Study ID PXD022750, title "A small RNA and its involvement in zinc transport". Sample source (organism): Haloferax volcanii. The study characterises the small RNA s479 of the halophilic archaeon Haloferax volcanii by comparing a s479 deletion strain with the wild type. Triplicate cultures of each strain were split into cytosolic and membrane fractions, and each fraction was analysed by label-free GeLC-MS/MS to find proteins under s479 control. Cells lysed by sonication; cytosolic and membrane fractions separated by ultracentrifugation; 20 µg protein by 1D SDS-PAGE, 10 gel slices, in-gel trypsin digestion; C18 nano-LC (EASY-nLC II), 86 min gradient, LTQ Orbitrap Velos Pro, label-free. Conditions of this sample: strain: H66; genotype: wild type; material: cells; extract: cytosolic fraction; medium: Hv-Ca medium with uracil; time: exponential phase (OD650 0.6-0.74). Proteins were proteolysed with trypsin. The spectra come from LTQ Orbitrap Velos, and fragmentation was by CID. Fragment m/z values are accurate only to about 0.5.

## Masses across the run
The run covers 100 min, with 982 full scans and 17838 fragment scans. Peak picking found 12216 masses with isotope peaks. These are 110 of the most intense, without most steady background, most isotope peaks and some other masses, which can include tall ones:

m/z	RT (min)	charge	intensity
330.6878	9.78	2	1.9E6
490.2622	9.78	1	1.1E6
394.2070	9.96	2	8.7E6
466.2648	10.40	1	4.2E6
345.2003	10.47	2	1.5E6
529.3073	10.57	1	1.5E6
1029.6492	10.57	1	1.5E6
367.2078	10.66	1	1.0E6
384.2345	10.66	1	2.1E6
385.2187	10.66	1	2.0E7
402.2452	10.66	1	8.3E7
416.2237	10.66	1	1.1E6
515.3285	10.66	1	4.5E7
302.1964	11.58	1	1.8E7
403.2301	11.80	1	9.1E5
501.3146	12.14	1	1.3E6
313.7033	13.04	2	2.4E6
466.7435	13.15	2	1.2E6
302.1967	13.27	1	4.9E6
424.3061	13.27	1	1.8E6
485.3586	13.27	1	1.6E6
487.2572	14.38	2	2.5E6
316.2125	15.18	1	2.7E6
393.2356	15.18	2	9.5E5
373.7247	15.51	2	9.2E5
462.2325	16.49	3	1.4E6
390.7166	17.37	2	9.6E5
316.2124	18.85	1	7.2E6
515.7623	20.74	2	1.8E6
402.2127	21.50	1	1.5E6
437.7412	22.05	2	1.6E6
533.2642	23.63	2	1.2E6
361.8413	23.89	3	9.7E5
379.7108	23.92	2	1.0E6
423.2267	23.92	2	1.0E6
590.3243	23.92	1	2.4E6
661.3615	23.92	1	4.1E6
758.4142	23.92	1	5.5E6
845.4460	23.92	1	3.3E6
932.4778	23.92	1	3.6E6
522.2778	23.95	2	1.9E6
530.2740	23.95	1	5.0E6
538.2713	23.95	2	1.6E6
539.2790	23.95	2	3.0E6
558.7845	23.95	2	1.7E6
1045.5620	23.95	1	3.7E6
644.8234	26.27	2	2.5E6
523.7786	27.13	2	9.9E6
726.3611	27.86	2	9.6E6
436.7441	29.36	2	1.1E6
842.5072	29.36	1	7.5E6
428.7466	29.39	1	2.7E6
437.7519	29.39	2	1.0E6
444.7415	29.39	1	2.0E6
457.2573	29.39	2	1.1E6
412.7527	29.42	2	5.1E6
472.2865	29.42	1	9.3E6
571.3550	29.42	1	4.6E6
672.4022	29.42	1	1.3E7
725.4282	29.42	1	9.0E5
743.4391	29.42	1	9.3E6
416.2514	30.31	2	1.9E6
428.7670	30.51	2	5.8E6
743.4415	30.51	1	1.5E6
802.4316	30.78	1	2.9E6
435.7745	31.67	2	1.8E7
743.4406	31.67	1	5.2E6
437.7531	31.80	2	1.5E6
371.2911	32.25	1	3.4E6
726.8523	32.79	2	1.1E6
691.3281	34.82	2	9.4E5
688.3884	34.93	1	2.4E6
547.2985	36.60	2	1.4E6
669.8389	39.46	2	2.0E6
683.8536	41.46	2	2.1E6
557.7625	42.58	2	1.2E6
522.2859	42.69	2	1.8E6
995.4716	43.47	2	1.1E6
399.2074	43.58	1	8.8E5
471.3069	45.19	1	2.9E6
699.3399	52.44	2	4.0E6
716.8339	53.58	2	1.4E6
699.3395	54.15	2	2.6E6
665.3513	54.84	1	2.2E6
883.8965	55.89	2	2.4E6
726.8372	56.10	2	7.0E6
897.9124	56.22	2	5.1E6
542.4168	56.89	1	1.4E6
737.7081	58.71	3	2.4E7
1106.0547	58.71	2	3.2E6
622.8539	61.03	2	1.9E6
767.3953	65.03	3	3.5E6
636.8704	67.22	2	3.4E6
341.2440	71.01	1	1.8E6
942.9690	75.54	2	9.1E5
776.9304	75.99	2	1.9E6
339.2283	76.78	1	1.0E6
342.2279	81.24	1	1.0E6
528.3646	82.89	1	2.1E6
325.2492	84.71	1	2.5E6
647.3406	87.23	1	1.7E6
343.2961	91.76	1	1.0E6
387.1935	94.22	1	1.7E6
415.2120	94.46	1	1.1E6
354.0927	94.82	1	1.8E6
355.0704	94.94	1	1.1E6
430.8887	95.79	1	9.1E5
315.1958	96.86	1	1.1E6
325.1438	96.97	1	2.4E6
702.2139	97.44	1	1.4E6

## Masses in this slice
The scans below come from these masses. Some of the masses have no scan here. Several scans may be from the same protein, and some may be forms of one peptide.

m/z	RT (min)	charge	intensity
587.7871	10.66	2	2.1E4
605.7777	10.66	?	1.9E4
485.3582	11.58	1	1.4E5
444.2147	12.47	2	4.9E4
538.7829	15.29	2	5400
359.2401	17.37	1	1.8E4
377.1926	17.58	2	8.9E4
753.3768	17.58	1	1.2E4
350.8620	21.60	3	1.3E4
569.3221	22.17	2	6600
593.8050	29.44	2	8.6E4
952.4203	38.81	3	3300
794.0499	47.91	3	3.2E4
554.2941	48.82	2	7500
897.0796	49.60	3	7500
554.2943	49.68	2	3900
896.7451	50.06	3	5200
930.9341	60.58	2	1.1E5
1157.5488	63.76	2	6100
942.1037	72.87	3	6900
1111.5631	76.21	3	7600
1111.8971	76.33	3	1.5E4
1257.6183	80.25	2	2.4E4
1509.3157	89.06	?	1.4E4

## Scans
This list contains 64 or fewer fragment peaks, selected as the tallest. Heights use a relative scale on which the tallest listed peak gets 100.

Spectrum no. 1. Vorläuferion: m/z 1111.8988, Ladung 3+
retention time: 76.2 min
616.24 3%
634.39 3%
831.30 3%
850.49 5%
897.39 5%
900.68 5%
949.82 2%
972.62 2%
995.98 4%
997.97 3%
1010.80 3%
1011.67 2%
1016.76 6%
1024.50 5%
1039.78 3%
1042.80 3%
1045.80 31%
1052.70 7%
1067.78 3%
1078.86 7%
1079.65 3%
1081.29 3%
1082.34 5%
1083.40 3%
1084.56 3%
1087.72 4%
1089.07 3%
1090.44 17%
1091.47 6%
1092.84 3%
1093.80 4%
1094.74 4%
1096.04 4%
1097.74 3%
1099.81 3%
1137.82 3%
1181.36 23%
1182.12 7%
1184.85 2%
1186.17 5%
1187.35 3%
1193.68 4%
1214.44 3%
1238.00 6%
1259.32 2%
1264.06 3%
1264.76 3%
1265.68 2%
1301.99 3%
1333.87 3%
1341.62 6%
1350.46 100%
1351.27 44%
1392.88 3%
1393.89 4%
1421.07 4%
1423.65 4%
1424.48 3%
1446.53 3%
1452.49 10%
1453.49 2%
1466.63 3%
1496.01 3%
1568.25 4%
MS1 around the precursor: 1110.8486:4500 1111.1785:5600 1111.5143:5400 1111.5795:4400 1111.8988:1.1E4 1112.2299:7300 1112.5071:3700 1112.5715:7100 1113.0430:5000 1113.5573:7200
Peptide matches: {"VVSGSGM[+15.9949]PQISAVAEVADVAADHDIPVIADGGIR via the M+1 peak": 0.90}
Fragment ions: [(616.24, "b7-H2O"), (634.39, "b7"), (897.39, "y9"), (972.62, "b10"), (1045.80, "y32+++"), (1052.70, "y21++"), (1137.82, "y23++"), (1181.36, "y24++"), (1350.46, "y27++"), (1452.49, "y29++")]

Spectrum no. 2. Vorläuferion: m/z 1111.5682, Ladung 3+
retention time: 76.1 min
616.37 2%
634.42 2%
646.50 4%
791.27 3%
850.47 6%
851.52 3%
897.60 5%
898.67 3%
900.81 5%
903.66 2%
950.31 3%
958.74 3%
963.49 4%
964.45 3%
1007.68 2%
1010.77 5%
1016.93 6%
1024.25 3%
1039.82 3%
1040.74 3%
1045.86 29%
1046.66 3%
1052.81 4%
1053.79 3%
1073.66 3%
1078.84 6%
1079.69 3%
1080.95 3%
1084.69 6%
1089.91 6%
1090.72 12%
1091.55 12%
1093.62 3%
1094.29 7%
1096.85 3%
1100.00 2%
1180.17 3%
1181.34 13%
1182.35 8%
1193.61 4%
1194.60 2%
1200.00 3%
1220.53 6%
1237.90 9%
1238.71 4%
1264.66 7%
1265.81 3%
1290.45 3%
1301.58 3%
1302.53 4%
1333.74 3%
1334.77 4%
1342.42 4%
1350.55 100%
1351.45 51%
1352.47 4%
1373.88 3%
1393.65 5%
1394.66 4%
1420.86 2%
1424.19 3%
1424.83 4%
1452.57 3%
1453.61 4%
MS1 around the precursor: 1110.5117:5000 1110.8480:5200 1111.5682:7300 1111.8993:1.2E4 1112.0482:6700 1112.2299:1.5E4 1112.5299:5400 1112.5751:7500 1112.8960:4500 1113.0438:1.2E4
Peptide matches: {"VVSGSGM[+15.9949]PQISAVAEVADVAADHDIPVIADGGIR": 0.90}
Fragment ions: [(634.42, "b7"), (897.60, "y9"), (898.67, "y9 M+1"), (1045.86, "y32+++"), (1181.34, "y24++"), (1237.90, "y25++"), (1350.55, "y27++")]

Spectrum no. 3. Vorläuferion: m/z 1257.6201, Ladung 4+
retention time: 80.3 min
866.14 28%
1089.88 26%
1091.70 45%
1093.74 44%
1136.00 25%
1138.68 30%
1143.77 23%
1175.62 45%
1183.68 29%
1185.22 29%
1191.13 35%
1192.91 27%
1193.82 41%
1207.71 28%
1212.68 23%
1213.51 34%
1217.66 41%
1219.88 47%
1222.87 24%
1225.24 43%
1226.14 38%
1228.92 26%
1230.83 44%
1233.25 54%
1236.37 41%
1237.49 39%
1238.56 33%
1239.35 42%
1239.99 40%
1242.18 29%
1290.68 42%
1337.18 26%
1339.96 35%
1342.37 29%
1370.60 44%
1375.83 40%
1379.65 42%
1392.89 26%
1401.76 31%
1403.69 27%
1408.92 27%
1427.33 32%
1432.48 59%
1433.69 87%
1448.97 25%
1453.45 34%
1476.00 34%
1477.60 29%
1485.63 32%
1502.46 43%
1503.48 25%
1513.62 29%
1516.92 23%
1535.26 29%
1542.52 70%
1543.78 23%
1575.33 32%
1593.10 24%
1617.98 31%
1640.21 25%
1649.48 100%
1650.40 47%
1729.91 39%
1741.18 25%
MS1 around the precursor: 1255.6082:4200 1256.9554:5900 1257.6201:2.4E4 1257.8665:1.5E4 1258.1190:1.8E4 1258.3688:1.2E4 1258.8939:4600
Peptide matches: unassigned

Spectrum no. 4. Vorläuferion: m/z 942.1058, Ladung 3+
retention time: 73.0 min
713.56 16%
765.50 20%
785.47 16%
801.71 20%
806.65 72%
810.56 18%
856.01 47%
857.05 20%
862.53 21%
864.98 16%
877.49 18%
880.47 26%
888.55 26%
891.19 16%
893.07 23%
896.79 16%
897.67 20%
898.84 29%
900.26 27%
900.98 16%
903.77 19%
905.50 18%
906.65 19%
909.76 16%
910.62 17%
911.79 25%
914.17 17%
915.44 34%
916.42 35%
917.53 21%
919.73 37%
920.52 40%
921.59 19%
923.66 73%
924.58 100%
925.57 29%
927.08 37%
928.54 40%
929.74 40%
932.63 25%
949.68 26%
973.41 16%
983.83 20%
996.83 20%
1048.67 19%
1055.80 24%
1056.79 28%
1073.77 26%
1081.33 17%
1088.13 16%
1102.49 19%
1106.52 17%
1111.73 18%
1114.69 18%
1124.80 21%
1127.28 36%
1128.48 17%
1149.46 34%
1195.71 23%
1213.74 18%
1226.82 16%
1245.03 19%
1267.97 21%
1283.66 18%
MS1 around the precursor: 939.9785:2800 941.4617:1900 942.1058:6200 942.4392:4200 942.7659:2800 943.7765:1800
Peptide matches: {"VLDEDGTVVGEVPDIDDETLVEM[+15.9949]YR": 0.90}
Fragment ions: [(713.56, "b14++ or y5"), (806.65, "y13++"), (856.01, "y14++"), (920.52, "y15++"), (928.54, "b9"), (1056.79, "b20++ or y8"), (1114.69, "b11"), (1127.28, "y20++"), (1213.74, "b12")]

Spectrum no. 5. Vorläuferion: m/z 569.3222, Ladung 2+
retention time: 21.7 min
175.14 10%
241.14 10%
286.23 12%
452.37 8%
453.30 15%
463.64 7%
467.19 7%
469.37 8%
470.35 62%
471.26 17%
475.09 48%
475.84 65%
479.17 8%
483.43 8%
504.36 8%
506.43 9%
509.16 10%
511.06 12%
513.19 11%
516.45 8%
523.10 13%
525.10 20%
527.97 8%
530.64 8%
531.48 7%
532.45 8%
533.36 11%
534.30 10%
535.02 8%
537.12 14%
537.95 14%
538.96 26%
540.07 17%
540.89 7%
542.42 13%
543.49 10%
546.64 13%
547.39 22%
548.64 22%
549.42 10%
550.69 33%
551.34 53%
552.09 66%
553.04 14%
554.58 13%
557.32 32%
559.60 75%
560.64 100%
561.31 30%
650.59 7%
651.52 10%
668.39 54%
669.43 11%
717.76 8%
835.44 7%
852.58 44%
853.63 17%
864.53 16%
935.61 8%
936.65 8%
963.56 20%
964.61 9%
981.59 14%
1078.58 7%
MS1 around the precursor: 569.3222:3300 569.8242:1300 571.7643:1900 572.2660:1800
Peptide matches: {"REPVGEPVVR": 0.99}
Fragment ions: [(175.14, "y1"), (286.23, "b2"), (452.37, "y4-H2O"), (453.30, "y4-NH3"), (470.35, "y4"), (471.26, "y4 M+1"), (560.64, "precursor-H2O++"), (668.39, "b6"), (669.43, "b6 M+1"), (835.44, "y8-NH3"), (852.58, "y8"), (853.63, "y8 M+1"), (864.53, "b8"), (935.61, "a9"), (963.56, "b9"), (964.61, "b9 M+1"), (981.59, "y9")]

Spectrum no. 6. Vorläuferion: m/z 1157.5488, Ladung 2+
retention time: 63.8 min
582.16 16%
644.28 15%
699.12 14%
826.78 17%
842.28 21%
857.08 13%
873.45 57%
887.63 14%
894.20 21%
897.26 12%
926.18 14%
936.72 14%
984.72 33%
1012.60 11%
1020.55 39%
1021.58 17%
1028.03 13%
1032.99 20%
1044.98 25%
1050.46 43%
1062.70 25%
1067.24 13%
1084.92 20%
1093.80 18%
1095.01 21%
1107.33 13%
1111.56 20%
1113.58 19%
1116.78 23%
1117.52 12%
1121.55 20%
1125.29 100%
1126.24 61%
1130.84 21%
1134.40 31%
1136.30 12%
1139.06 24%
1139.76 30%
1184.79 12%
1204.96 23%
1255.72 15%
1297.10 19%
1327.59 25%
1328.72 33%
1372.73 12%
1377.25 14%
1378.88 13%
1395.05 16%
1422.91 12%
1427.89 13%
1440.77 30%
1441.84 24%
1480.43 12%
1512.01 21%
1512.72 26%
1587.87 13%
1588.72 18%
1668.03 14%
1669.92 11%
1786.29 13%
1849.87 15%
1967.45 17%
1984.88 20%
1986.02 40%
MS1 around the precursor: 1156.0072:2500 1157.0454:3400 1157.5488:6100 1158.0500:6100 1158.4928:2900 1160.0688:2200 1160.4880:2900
Peptide matches: {"AVAAGADAVM[+15.9949]LGSYFAGTDEAPGR via the M+1 peak": 0.85}
Fragment ions: [(644.28, "y6"), (873.45, "y9 or b10"), (1020.55, "y10"), (1021.58, "y10 M+1"), (1121.55, "y23++"), (1327.59, "y13"), (1440.77, "y14"), (1441.84, "y14 M+1"), (1587.87, "y15"), (1669.92, "b18"), (1984.88, "b21")]

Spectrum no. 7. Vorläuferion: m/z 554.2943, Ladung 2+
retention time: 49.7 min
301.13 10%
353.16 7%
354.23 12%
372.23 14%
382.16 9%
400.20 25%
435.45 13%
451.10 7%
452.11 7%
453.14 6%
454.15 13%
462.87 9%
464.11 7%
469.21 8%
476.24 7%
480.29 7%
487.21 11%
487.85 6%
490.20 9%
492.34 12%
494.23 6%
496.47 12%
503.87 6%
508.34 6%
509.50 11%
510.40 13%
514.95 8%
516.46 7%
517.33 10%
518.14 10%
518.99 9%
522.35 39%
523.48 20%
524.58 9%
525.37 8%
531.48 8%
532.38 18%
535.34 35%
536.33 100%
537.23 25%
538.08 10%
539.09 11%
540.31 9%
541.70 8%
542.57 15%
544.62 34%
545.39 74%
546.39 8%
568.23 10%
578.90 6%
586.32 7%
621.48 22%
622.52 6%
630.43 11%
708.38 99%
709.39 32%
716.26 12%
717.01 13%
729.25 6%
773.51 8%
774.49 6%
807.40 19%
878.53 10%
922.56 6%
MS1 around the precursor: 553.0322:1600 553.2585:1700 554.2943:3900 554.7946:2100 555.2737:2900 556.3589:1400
Peptide matches: {"AGGDVSVSFIR": 0.99}
Fragment ions: [(301.13, "b4"), (372.23, "a5"), (382.16, "b5-H2O"), (400.20, "b5"), (469.21, "b6-H2O"), (487.21, "b6"), (522.35, "y4"), (545.39, "precursor-H2O++"), (568.23, "b7-H2O"), (586.32, "b7"), (621.48, "y5"), (622.52, "y5 M+1"), (708.38, "y6"), (709.39, "y6 M+1"), (807.40, "y7"), (922.56, "y8")]

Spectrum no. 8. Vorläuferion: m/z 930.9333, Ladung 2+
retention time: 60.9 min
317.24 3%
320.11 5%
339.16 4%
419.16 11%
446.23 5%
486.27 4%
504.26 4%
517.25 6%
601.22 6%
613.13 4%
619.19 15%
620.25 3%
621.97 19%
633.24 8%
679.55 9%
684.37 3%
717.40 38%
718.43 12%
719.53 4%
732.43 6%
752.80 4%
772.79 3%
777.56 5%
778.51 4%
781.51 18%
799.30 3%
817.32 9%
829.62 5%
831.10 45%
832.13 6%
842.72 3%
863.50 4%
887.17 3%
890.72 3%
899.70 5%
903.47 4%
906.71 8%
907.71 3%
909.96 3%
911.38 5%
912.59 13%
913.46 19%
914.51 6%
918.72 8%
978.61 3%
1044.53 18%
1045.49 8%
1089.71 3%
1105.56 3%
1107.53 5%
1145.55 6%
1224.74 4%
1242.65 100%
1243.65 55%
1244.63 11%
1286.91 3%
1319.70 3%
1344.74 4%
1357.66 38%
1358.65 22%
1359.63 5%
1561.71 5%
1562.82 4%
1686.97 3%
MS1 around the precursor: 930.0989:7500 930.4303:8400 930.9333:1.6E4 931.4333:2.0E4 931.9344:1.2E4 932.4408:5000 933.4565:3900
Peptide matches: {"EAVGFDPTDPDSLAEAAR": 0.99}
Fragment ions: [(317.24, "y3"), (339.16, "b4-H2O"), (446.23, "y4"), (486.27, "b5-H2O"), (504.26, "b5"), (517.25, "y5"), (601.22, "b6-H2O"), (619.19, "b6"), (620.25, "b6 M+1"), (621.97, "y12++"), (679.55, "y13++"), (717.40, "y7"), (718.43, "y7 M+1"), (752.80, "y14++"), (781.51, "y15++"), (799.30, "b8-H2O"), (817.32, "b8"), (831.10, "y16++"), (911.38, "y9-H2O"), (912.59, "y9-NH3"), (1044.53, "y10"), (1045.49, "y10 M+1"), (1145.55, "y11"), (1224.74, "y12-H2O"), (1242.65, "y12"), (1243.65, "y12 M+1"), (1344.74, "b13"), (1357.66, "y13"), (1358.65, "y13 M+1"), (1561.71, "y15"), (1562.82, "y15 M+1")]

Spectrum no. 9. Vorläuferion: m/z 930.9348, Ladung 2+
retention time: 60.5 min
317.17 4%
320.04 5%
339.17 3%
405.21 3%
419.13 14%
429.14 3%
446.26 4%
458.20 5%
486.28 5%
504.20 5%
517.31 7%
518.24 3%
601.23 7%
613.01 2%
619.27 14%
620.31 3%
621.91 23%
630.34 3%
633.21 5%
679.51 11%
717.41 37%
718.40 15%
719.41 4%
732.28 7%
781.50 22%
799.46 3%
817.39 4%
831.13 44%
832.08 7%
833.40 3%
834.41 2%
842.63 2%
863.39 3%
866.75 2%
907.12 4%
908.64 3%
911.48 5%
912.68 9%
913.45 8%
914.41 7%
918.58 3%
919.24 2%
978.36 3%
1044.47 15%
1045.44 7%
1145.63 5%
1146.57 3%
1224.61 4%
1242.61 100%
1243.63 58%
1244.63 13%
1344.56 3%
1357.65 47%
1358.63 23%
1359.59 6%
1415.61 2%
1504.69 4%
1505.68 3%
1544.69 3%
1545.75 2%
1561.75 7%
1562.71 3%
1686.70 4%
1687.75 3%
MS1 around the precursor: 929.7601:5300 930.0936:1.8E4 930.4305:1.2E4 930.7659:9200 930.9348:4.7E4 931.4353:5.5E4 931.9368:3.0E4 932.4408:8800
The same precursor as scan 8 and at about the same time. Recurring here: scan 8's y11, y12, y12++, y13, y13++, y15, y15++ and y16++.
Peptide matches: {"EAVGFDPTDPDSLAEAAR": 0.99}
Fragment ions: [(317.17, "y3"), (339.17, "b4-H2O"), (429.14, "y4-NH3"), (446.26, "y4"), (486.28, "b5-H2O"), (504.20, "b5"), (517.31, "y5"), (518.24, "y5 M+1"), (601.23, "b6-H2O"), (619.27, "b6"), (620.31, "b6 M+1"), (621.91, "y12++"), (630.34, "y6"), (679.51, "y13++"), (717.41, "y7"), (718.40, "y7 M+1"), (781.50, "y15++"), (799.46, "b8-H2O"), (817.39, "b8"), (831.13, "y16++"), (911.48, "y9-H2O"), (1044.47, "y10"), (1045.44, "y10 M+1"), (1145.63, "y11"), (1146.57, "y11 M+1"), (1224.61, "y12-H2O"), (1242.61, "y12"), (1243.63, "y12 M+1"), (1344.56, "b13"), (1357.65, "y13"), (1358.63, "y13 M+1"), (1415.61, "b14"), (1504.69, "y14"), (1505.68, "y14 M+1"), (1561.75, "y15"), (1562.71, "y15 M+1"), (1686.70, "b17"), (1687.75, "b17 M+1")]

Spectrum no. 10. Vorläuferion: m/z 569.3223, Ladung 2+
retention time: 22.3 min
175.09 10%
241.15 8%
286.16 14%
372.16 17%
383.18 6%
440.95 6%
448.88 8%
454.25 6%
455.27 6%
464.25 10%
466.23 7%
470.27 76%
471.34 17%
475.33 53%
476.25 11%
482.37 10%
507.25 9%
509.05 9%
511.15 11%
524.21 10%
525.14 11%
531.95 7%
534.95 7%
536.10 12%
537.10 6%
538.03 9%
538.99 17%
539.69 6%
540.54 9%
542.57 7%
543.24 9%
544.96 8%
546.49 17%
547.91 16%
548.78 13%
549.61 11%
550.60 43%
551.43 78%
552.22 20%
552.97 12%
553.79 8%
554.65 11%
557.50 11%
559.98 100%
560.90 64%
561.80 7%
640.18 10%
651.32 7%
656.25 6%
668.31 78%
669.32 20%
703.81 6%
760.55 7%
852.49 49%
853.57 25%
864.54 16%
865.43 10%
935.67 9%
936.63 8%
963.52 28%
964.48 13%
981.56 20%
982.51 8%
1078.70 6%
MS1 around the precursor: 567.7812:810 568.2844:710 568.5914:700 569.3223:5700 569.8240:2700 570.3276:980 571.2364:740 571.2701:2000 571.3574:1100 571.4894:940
The same precursor as scan 5. Shared peaks include that scan's b2, b6, b8, b9, y1, y4, y8 and y9.
Peptide matches: {"REPVGEPVVR": 0.99}
Fragment ions: [(175.09, "y1"), (286.16, "b2"), (383.18, "b3"), (454.25, "a4"), (464.25, "b4-H2O"), (470.27, "y4"), (471.34, "y4 M+1"), (559.98, "precursor-H2O++"), (651.32, "b6-NH3"), (656.25, "y6"), (668.31, "b6"), (669.32, "b6 M+1"), (852.49, "y8"), (853.57, "y8 M+1"), (864.54, "b8"), (865.43, "b8 M+1"), (963.52, "b9"), (981.56, "y9"), (982.51, "y9 M+1")]

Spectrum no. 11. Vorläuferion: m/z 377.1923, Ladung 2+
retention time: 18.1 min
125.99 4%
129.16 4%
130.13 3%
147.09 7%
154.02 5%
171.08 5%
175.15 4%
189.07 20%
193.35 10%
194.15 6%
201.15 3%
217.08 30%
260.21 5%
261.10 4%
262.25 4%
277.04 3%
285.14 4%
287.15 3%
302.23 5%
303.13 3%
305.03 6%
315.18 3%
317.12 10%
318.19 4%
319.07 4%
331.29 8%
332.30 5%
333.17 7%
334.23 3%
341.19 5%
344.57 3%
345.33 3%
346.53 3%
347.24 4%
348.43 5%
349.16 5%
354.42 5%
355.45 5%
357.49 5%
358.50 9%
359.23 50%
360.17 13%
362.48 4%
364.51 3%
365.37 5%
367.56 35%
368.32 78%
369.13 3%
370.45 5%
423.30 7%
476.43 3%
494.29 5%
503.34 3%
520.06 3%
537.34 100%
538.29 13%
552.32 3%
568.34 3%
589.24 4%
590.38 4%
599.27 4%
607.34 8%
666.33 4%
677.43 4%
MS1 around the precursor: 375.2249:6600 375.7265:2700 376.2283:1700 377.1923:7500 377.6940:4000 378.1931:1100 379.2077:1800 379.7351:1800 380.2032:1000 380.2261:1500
Peptide matches: {"YSGDAIK": 0.90}
Fragment ions: [(147.09, "y1"), (260.21, "y2"), (331.29, "y3"), (368.32, "precursor-H2O++"), (423.30, "b4"), (494.29, "b5"), (503.34, "y5"), (590.38, "y6"), (607.34, "b6")]

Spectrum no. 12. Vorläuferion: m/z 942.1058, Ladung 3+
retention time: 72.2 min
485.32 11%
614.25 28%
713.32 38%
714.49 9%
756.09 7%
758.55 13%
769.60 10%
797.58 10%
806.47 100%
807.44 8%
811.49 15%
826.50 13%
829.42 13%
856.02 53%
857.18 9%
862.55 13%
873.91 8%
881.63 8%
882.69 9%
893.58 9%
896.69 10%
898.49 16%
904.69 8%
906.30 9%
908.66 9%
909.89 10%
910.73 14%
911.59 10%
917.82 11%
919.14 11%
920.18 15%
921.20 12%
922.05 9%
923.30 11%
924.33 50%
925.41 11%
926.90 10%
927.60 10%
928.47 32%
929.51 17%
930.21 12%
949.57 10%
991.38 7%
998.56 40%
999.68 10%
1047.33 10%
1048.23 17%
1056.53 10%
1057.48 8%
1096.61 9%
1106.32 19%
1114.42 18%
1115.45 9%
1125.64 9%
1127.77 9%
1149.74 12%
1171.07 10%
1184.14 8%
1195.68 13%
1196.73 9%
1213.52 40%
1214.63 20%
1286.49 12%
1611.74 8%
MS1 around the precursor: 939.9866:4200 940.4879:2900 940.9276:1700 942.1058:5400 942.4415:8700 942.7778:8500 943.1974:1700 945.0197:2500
The same precursor as scan 4. Shared peaks include scan 4's b9, b11, b12, y13++ and y14++.
Peptide matches: {"VLDEDGTVVGEVPDIDDETLVEM[+15.9949]YR": 0.99}
Fragment ions: [(485.32, "y3"), (614.25, "y4"), (713.32, "y5"), (714.49, "y5 M+1"), (806.47, "y13++"), (826.50, "y6"), (829.42, "b8"), (856.02, "y14++"), (927.60, "y7"), (928.47, "b9"), (929.51, "b9 M+1"), (998.56, "y17++"), (1048.23, "y18++"), (1056.53, "y8"), (1057.48, "y8 M+1"), (1096.61, "b11-H2O"), (1106.32, "b21++"), (1114.42, "b11"), (1115.45, "b11 M+1"), (1213.52, "b12"), (1214.63, "b12 M+1"), (1286.49, "y10"), (1611.74, "y13")]

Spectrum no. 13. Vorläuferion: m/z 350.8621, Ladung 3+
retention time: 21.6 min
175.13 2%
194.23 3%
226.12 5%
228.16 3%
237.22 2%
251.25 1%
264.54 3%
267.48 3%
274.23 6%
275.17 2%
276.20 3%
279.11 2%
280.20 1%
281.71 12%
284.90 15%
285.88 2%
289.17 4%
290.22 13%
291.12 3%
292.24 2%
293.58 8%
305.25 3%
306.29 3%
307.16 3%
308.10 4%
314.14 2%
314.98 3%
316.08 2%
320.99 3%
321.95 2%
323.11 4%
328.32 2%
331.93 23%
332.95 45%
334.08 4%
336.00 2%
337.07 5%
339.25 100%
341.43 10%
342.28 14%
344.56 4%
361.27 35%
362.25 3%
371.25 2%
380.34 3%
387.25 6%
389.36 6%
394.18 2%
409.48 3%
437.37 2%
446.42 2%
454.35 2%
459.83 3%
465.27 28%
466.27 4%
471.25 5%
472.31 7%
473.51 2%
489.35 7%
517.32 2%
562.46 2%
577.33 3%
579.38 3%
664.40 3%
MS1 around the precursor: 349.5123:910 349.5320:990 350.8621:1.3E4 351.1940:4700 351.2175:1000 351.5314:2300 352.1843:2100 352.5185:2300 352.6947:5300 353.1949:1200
Peptide matches: {"VHDLPQSVR": 0.98}
Fragment ions: [(175.13, "y1"), (274.23, "y2"), (281.71, "b5++"), (284.90, "y5-H2O++"), (341.43, "y6-H2O++"), (361.27, "y3"), (362.25, "y3 M+1"), (465.27, "b4"), (466.27, "b4 M+1"), (489.35, "y4"), (562.46, "b5")]

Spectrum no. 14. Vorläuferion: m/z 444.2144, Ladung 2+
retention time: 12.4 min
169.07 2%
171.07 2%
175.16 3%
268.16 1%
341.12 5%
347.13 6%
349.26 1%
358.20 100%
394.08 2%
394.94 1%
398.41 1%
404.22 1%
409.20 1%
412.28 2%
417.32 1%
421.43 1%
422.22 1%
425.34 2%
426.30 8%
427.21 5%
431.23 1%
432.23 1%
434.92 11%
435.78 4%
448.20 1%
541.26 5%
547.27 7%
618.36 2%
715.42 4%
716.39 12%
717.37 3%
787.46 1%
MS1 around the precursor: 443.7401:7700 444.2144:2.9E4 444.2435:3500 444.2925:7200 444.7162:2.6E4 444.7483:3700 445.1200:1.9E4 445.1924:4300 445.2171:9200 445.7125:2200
Peptide matches: {"GDPAVTGDR": 0.99}
Fragment ions: [(175.16, "y1"), (341.12, "b4"), (347.13, "y3"), (358.20, "y7++"), (412.28, "a5"), (434.92, "precursor-H2O++"), (541.26, "b6"), (547.27, "y5"), (715.42, "y7")]

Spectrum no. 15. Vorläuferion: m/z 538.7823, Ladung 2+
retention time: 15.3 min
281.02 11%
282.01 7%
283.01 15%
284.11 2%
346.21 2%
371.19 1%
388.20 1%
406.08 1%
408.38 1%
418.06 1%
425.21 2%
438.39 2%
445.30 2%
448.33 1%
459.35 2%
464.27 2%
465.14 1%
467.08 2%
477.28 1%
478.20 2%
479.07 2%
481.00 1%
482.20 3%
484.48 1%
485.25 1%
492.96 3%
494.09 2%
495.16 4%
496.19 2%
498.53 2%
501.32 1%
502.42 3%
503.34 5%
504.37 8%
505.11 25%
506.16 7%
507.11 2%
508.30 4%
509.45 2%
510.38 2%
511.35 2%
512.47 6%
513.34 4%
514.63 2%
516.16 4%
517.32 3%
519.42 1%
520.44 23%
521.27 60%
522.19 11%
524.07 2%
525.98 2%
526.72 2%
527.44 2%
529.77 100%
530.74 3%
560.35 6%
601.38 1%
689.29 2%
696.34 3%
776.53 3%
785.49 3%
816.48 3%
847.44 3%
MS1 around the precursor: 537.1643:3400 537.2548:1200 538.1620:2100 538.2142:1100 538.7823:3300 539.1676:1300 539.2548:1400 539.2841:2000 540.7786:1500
Peptide matches: {"QTASETLAQK": 0.99}
Fragment ions: [(281.02, "y5++"), (283.01, "b3-H2O"), (346.21, "y3"), (529.77, "precursor-H2O++"), (560.35, "y5"), (689.29, "y6"), (776.53, "y7"), (785.49, "b8-NH3"), (847.44, "y8")]

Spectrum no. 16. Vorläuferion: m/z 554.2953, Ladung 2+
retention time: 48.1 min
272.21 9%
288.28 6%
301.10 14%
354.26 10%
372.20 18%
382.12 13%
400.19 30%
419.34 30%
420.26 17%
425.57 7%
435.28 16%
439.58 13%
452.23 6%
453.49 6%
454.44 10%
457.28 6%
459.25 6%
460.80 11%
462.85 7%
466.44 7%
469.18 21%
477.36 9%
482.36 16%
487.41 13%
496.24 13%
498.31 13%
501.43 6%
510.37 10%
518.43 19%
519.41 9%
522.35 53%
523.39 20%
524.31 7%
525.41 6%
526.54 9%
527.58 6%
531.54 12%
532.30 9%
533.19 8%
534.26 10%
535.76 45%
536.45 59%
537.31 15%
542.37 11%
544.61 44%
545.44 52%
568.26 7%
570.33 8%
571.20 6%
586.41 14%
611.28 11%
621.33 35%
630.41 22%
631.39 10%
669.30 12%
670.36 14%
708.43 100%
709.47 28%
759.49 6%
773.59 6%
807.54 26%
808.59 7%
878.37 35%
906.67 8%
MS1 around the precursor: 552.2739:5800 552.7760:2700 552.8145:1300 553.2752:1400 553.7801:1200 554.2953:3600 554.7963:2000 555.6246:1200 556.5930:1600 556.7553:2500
The same precursor as scan 7, but 2 min earlier. The peaks in common include that scan's b4, b5, b7, y4, y5, y6 and y7.
Peptide matches: {"AGGDVSVSFIR": 0.99}
Fragment ions: [(288.28, "y2"), (301.10, "b4"), (372.20, "a5"), (382.12, "b5-H2O"), (400.19, "b5"), (435.28, "y3"), (459.25, "a6"), (469.18, "b6-H2O"), (522.35, "y4"), (523.39, "y4 M+1"), (545.44, "precursor-H2O++"), (568.26, "b7-H2O"), (586.41, "b7"), (621.33, "y5"), (708.43, "y6"), (709.47, "y6 M+1"), (807.54, "y7"), (808.59, "y7 M+1")]

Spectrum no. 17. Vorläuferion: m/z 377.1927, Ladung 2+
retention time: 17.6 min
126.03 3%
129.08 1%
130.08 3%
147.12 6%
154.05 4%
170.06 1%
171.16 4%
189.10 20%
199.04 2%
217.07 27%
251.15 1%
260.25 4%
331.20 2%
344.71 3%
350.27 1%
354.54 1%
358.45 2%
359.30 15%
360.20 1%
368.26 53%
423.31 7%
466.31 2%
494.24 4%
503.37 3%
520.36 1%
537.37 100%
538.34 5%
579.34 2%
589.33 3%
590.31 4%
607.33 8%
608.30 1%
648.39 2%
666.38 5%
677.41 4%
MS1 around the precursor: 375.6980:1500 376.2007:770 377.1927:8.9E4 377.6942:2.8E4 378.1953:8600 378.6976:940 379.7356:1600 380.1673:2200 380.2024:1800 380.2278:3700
The same precursor as scan 11 and at about the same time. The peaks in common include that scan's b4, b5, b6, y1, y2, y3, y5 and y6.
Peptide matches: {"YSGDAIK": 0.99}
Fragment ions: [(130.08, "y1-NH3"), (147.12, "y1"), (251.15, "b2"), (260.25, "y2"), (331.20, "y3"), (368.26, "precursor-H2O++"), (423.31, "b4"), (494.24, "b5"), (503.37, "y5"), (579.34, "a6"), (589.33, "b6-H2O"), (590.31, "y6"), (607.33, "b6"), (608.30, "b6 M+1")]

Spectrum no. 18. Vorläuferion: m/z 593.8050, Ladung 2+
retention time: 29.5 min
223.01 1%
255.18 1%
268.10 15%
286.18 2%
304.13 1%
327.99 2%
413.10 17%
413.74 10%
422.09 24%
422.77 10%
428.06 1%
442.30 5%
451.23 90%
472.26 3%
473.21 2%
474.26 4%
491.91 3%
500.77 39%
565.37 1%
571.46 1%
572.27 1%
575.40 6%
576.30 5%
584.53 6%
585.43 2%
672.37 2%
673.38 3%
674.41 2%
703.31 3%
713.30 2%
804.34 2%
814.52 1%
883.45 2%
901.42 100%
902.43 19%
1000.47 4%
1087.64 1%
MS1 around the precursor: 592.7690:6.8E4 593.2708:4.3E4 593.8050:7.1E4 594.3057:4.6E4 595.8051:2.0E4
Peptide matches: {"VSVPTNDGIER": 0.99}
Fragment ions: [(268.10, "b3-H2O"), (304.13, "y2"), (451.23, "y8++"), (474.26, "y4"), (491.91, "y9-H2O++"), (500.77, "y9++"), (703.31, "y6"), (713.30, "b7"), (804.34, "y7"), (901.42, "y8"), (902.43, "y8 M+1"), (1000.47, "y9")]

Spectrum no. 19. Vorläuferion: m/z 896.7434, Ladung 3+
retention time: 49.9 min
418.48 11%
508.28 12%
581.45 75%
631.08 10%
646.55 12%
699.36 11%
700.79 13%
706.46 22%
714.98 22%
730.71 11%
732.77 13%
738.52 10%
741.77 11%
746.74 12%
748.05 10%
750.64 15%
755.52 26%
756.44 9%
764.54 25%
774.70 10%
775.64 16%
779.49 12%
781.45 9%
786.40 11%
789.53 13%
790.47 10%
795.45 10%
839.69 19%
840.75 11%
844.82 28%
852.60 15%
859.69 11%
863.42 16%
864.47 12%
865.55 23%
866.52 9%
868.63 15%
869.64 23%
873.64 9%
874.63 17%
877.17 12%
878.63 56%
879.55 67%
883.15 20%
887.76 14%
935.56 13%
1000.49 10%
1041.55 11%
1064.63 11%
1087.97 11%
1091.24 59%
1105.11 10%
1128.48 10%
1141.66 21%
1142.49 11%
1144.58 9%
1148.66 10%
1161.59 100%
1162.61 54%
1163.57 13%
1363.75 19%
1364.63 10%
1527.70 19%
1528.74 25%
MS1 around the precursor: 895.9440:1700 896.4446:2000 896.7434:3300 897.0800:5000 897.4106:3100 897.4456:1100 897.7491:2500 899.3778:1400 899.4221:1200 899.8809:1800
Peptide matches: {"YLKEDNEDEEYVPEGVEAATPYK": 0.90}
Fragment ions: [(508.28, "y4"), (581.45, "y11++"), (631.08, "y12++"), (714.98, "b11++"), (755.52, "b12-H2O++"), (764.54, "b12++"), (779.49, "y7"), (868.63, "b14-H2O++"), (878.63, "y8"), (935.56, "y9"), (1064.63, "y10"), (1091.24, "b19++"), (1141.66, "b20++"), (1161.59, "y11"), (1162.61, "y11 M+1"), (1527.70, "b12")]

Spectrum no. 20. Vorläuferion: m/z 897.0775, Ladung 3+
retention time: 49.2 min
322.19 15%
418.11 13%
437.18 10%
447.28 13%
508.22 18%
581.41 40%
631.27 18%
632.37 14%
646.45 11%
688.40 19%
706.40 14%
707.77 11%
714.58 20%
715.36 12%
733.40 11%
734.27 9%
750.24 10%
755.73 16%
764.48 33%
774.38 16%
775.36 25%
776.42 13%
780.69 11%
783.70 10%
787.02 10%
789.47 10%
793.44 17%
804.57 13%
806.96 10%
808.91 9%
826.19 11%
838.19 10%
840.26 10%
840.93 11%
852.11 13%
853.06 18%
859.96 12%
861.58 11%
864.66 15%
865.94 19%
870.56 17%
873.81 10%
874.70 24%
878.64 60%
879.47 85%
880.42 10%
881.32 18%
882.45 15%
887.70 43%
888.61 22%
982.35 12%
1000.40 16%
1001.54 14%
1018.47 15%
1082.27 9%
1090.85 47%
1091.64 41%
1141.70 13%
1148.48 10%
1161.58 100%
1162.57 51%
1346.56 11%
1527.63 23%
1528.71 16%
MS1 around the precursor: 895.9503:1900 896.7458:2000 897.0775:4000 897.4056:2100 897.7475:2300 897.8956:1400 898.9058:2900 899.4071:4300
Peptide matches: {"YLKEDNEDEEYVPEGVEAATPYK via the M+1 peak": 0.70}
Fragment ions: [(508.22, "y4"), (581.41, "y11++"), (631.27, "b5-H2O or y12++"), (764.48, "b12++"), (878.64, "y8"), (1090.85, "b19++"), (1141.70, "b20++"), (1161.58, "y11"), (1162.57, "y11 M+1"), (1527.63, "b12"), (1528.71, "b12 M+1")]

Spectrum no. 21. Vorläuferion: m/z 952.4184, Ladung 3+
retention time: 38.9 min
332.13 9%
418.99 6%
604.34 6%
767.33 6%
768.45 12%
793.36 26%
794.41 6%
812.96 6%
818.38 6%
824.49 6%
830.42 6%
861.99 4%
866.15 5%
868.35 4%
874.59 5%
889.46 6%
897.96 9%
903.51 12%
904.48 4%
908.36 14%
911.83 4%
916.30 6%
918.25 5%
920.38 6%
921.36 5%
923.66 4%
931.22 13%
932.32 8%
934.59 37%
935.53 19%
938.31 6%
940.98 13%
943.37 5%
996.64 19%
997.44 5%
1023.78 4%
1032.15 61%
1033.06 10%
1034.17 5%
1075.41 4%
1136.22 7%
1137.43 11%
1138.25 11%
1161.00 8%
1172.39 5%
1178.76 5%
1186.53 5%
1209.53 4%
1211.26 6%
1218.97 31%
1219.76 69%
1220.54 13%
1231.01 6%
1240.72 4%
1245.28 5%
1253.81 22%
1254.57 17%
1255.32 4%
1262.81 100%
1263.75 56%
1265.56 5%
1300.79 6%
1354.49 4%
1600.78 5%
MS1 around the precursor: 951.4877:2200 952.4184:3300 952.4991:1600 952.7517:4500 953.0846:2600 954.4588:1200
Peptide matches: {"VSAAGQTEGHPHDVM[+15.9949]ITDEAPNYSPSE": 0.99}
Fragment ions: [(332.13, "y3"), (418.99, "y4"), (767.33, "b15++"), (793.36, "y7"), (794.41, "y7 M+1"), (903.51, "b26+++"), (920.38, "b10-H2O"), (938.31, "b10"), (996.64, "b19++"), (1032.15, "b20++"), (1137.43, "b22++"), (1172.39, "b12"), (1209.53, "y11"), (1218.97, "b23++"), (1253.81, "b24-H2O++"), (1262.81, "b24++")]

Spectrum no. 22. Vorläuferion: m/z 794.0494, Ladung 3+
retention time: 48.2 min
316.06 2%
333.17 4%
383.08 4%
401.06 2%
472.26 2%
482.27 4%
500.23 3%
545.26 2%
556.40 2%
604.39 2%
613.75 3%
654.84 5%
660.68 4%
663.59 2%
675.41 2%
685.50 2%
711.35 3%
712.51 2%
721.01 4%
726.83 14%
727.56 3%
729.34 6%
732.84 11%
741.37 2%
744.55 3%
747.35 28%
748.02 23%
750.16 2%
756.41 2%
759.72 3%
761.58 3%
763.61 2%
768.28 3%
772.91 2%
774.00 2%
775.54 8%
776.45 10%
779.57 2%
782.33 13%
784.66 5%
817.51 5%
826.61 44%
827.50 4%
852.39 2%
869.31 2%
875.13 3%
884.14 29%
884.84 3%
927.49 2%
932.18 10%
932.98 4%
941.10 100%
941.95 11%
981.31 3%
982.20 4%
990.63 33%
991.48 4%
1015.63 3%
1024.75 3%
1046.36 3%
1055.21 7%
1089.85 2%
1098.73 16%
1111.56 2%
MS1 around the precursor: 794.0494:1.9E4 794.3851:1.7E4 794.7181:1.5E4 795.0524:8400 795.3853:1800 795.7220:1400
Peptide matches: {"LASEVNDGTPAVDALADHGVDTGR": 0.99}
Fragment ions: [(333.17, "y3"), (482.27, "b5-H2O"), (500.23, "b5"), (604.39, "y6"), (613.75, "y12++"), (711.35, "b7-H2O"), (729.34, "b7"), (732.84, "y22+++"), (741.37, "y7"), (747.35, "y15++"), (826.61, "y17++"), (884.14, "y18++"), (927.49, "y9"), (932.18, "y19-H2O++"), (941.10, "y19++"), (990.63, "y20++"), (1098.73, "y22++"), (1111.56, "y11")]

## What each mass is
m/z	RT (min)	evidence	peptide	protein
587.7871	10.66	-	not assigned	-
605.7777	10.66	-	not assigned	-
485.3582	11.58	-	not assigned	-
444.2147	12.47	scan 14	GDPAVTGDR	DUF7119 domain-containing protein (A0A8T5CFI5)
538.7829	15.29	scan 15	QTASETLAQK	pdhA
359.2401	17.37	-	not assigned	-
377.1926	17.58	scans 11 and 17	YSGDAIK	guaB1
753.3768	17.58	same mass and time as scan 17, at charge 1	YSGDAIK	guaB1
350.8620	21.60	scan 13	VHDLPQSVR	DUF7119 domain-containing protein (A0A8T5CFI5)
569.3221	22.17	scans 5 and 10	REPVGEPVVR	DUF7119 domain-containing protein (A0A8T5CFI5)
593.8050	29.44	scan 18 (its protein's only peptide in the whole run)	VSVPTNDGIER	Flippase-like domain-containing protein (A0A8T5CNS0) (rests on one peptide)
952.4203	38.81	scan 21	VSAAGQTEGHPHDVM[+15.9949]ITDEAPNYSPSE	guaB1
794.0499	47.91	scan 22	LASEVNDGTPAVDALADHGVDTGR	DUF7119 domain-containing protein (A0A8T5CFI5)
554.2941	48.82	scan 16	AGGDVSVSFIR	DUF7119 domain-containing protein (A0A8T5CFI5)
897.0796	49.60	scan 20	YLKEDNEDEEYVPEGVEAATPYK via the M+1 peak (uncertain)	guaB1, if the peptide is right
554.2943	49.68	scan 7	AGGDVSVSFIR	DUF7119 domain-containing protein (A0A8T5CFI5)
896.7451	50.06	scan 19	YLKEDNEDEEYVPEGVEAATPYK	guaB1
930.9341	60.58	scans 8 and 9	EAVGFDPTDPDSLAEAAR	DUF7119 domain-containing protein (A0A8T5CFI5)
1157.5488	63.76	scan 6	AVAAGADAVM[+15.9949]LGSYFAGTDEAPGR via the M+1 peak	guaB1
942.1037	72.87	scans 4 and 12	VLDEDGTVVGEVPDIDDETLVEM[+15.9949]YR	pdhA
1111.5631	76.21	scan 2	VVSGSGM[+15.9949]PQISAVAEVADVAADHDIPVIADGGIR	guaB1
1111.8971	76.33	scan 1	VVSGSGM[+15.9949]PQISAVAEVADVAADHDIPVIADGGIR via the M+1 peak	guaB1
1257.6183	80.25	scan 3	not assigned	-
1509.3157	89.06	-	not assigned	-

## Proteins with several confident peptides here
- Scans 1, 2, 6, 11, 17, 19 and 21: 5 peptides of Inosine-5'-monophosphate dehydrogenase (guaB1, D4GX92). These scans cover residues 319-383, 412-434 and 472-498 of its 498 residues. Scan 20 may belong here too.
- Scans 4, 12 and 15: 2 peptides of Pyruvate dehydrogenase (Acetyl-transferring) E1 component subunit alpha (pdhA, A0A6C0UMD0). These scans cover residues 14-38 and 201-210 of its 368 residues.
- Scans 5, 7, 8, 9, 10, 13, 14, 16 and 22: 6 peptides of DUF7119 domain-containing protein (JK351_17270, A0A8T5CFI5). These scans cover residues 17-35, 38-55, 97-107, 112-120 and 164-187 of its 224 residues.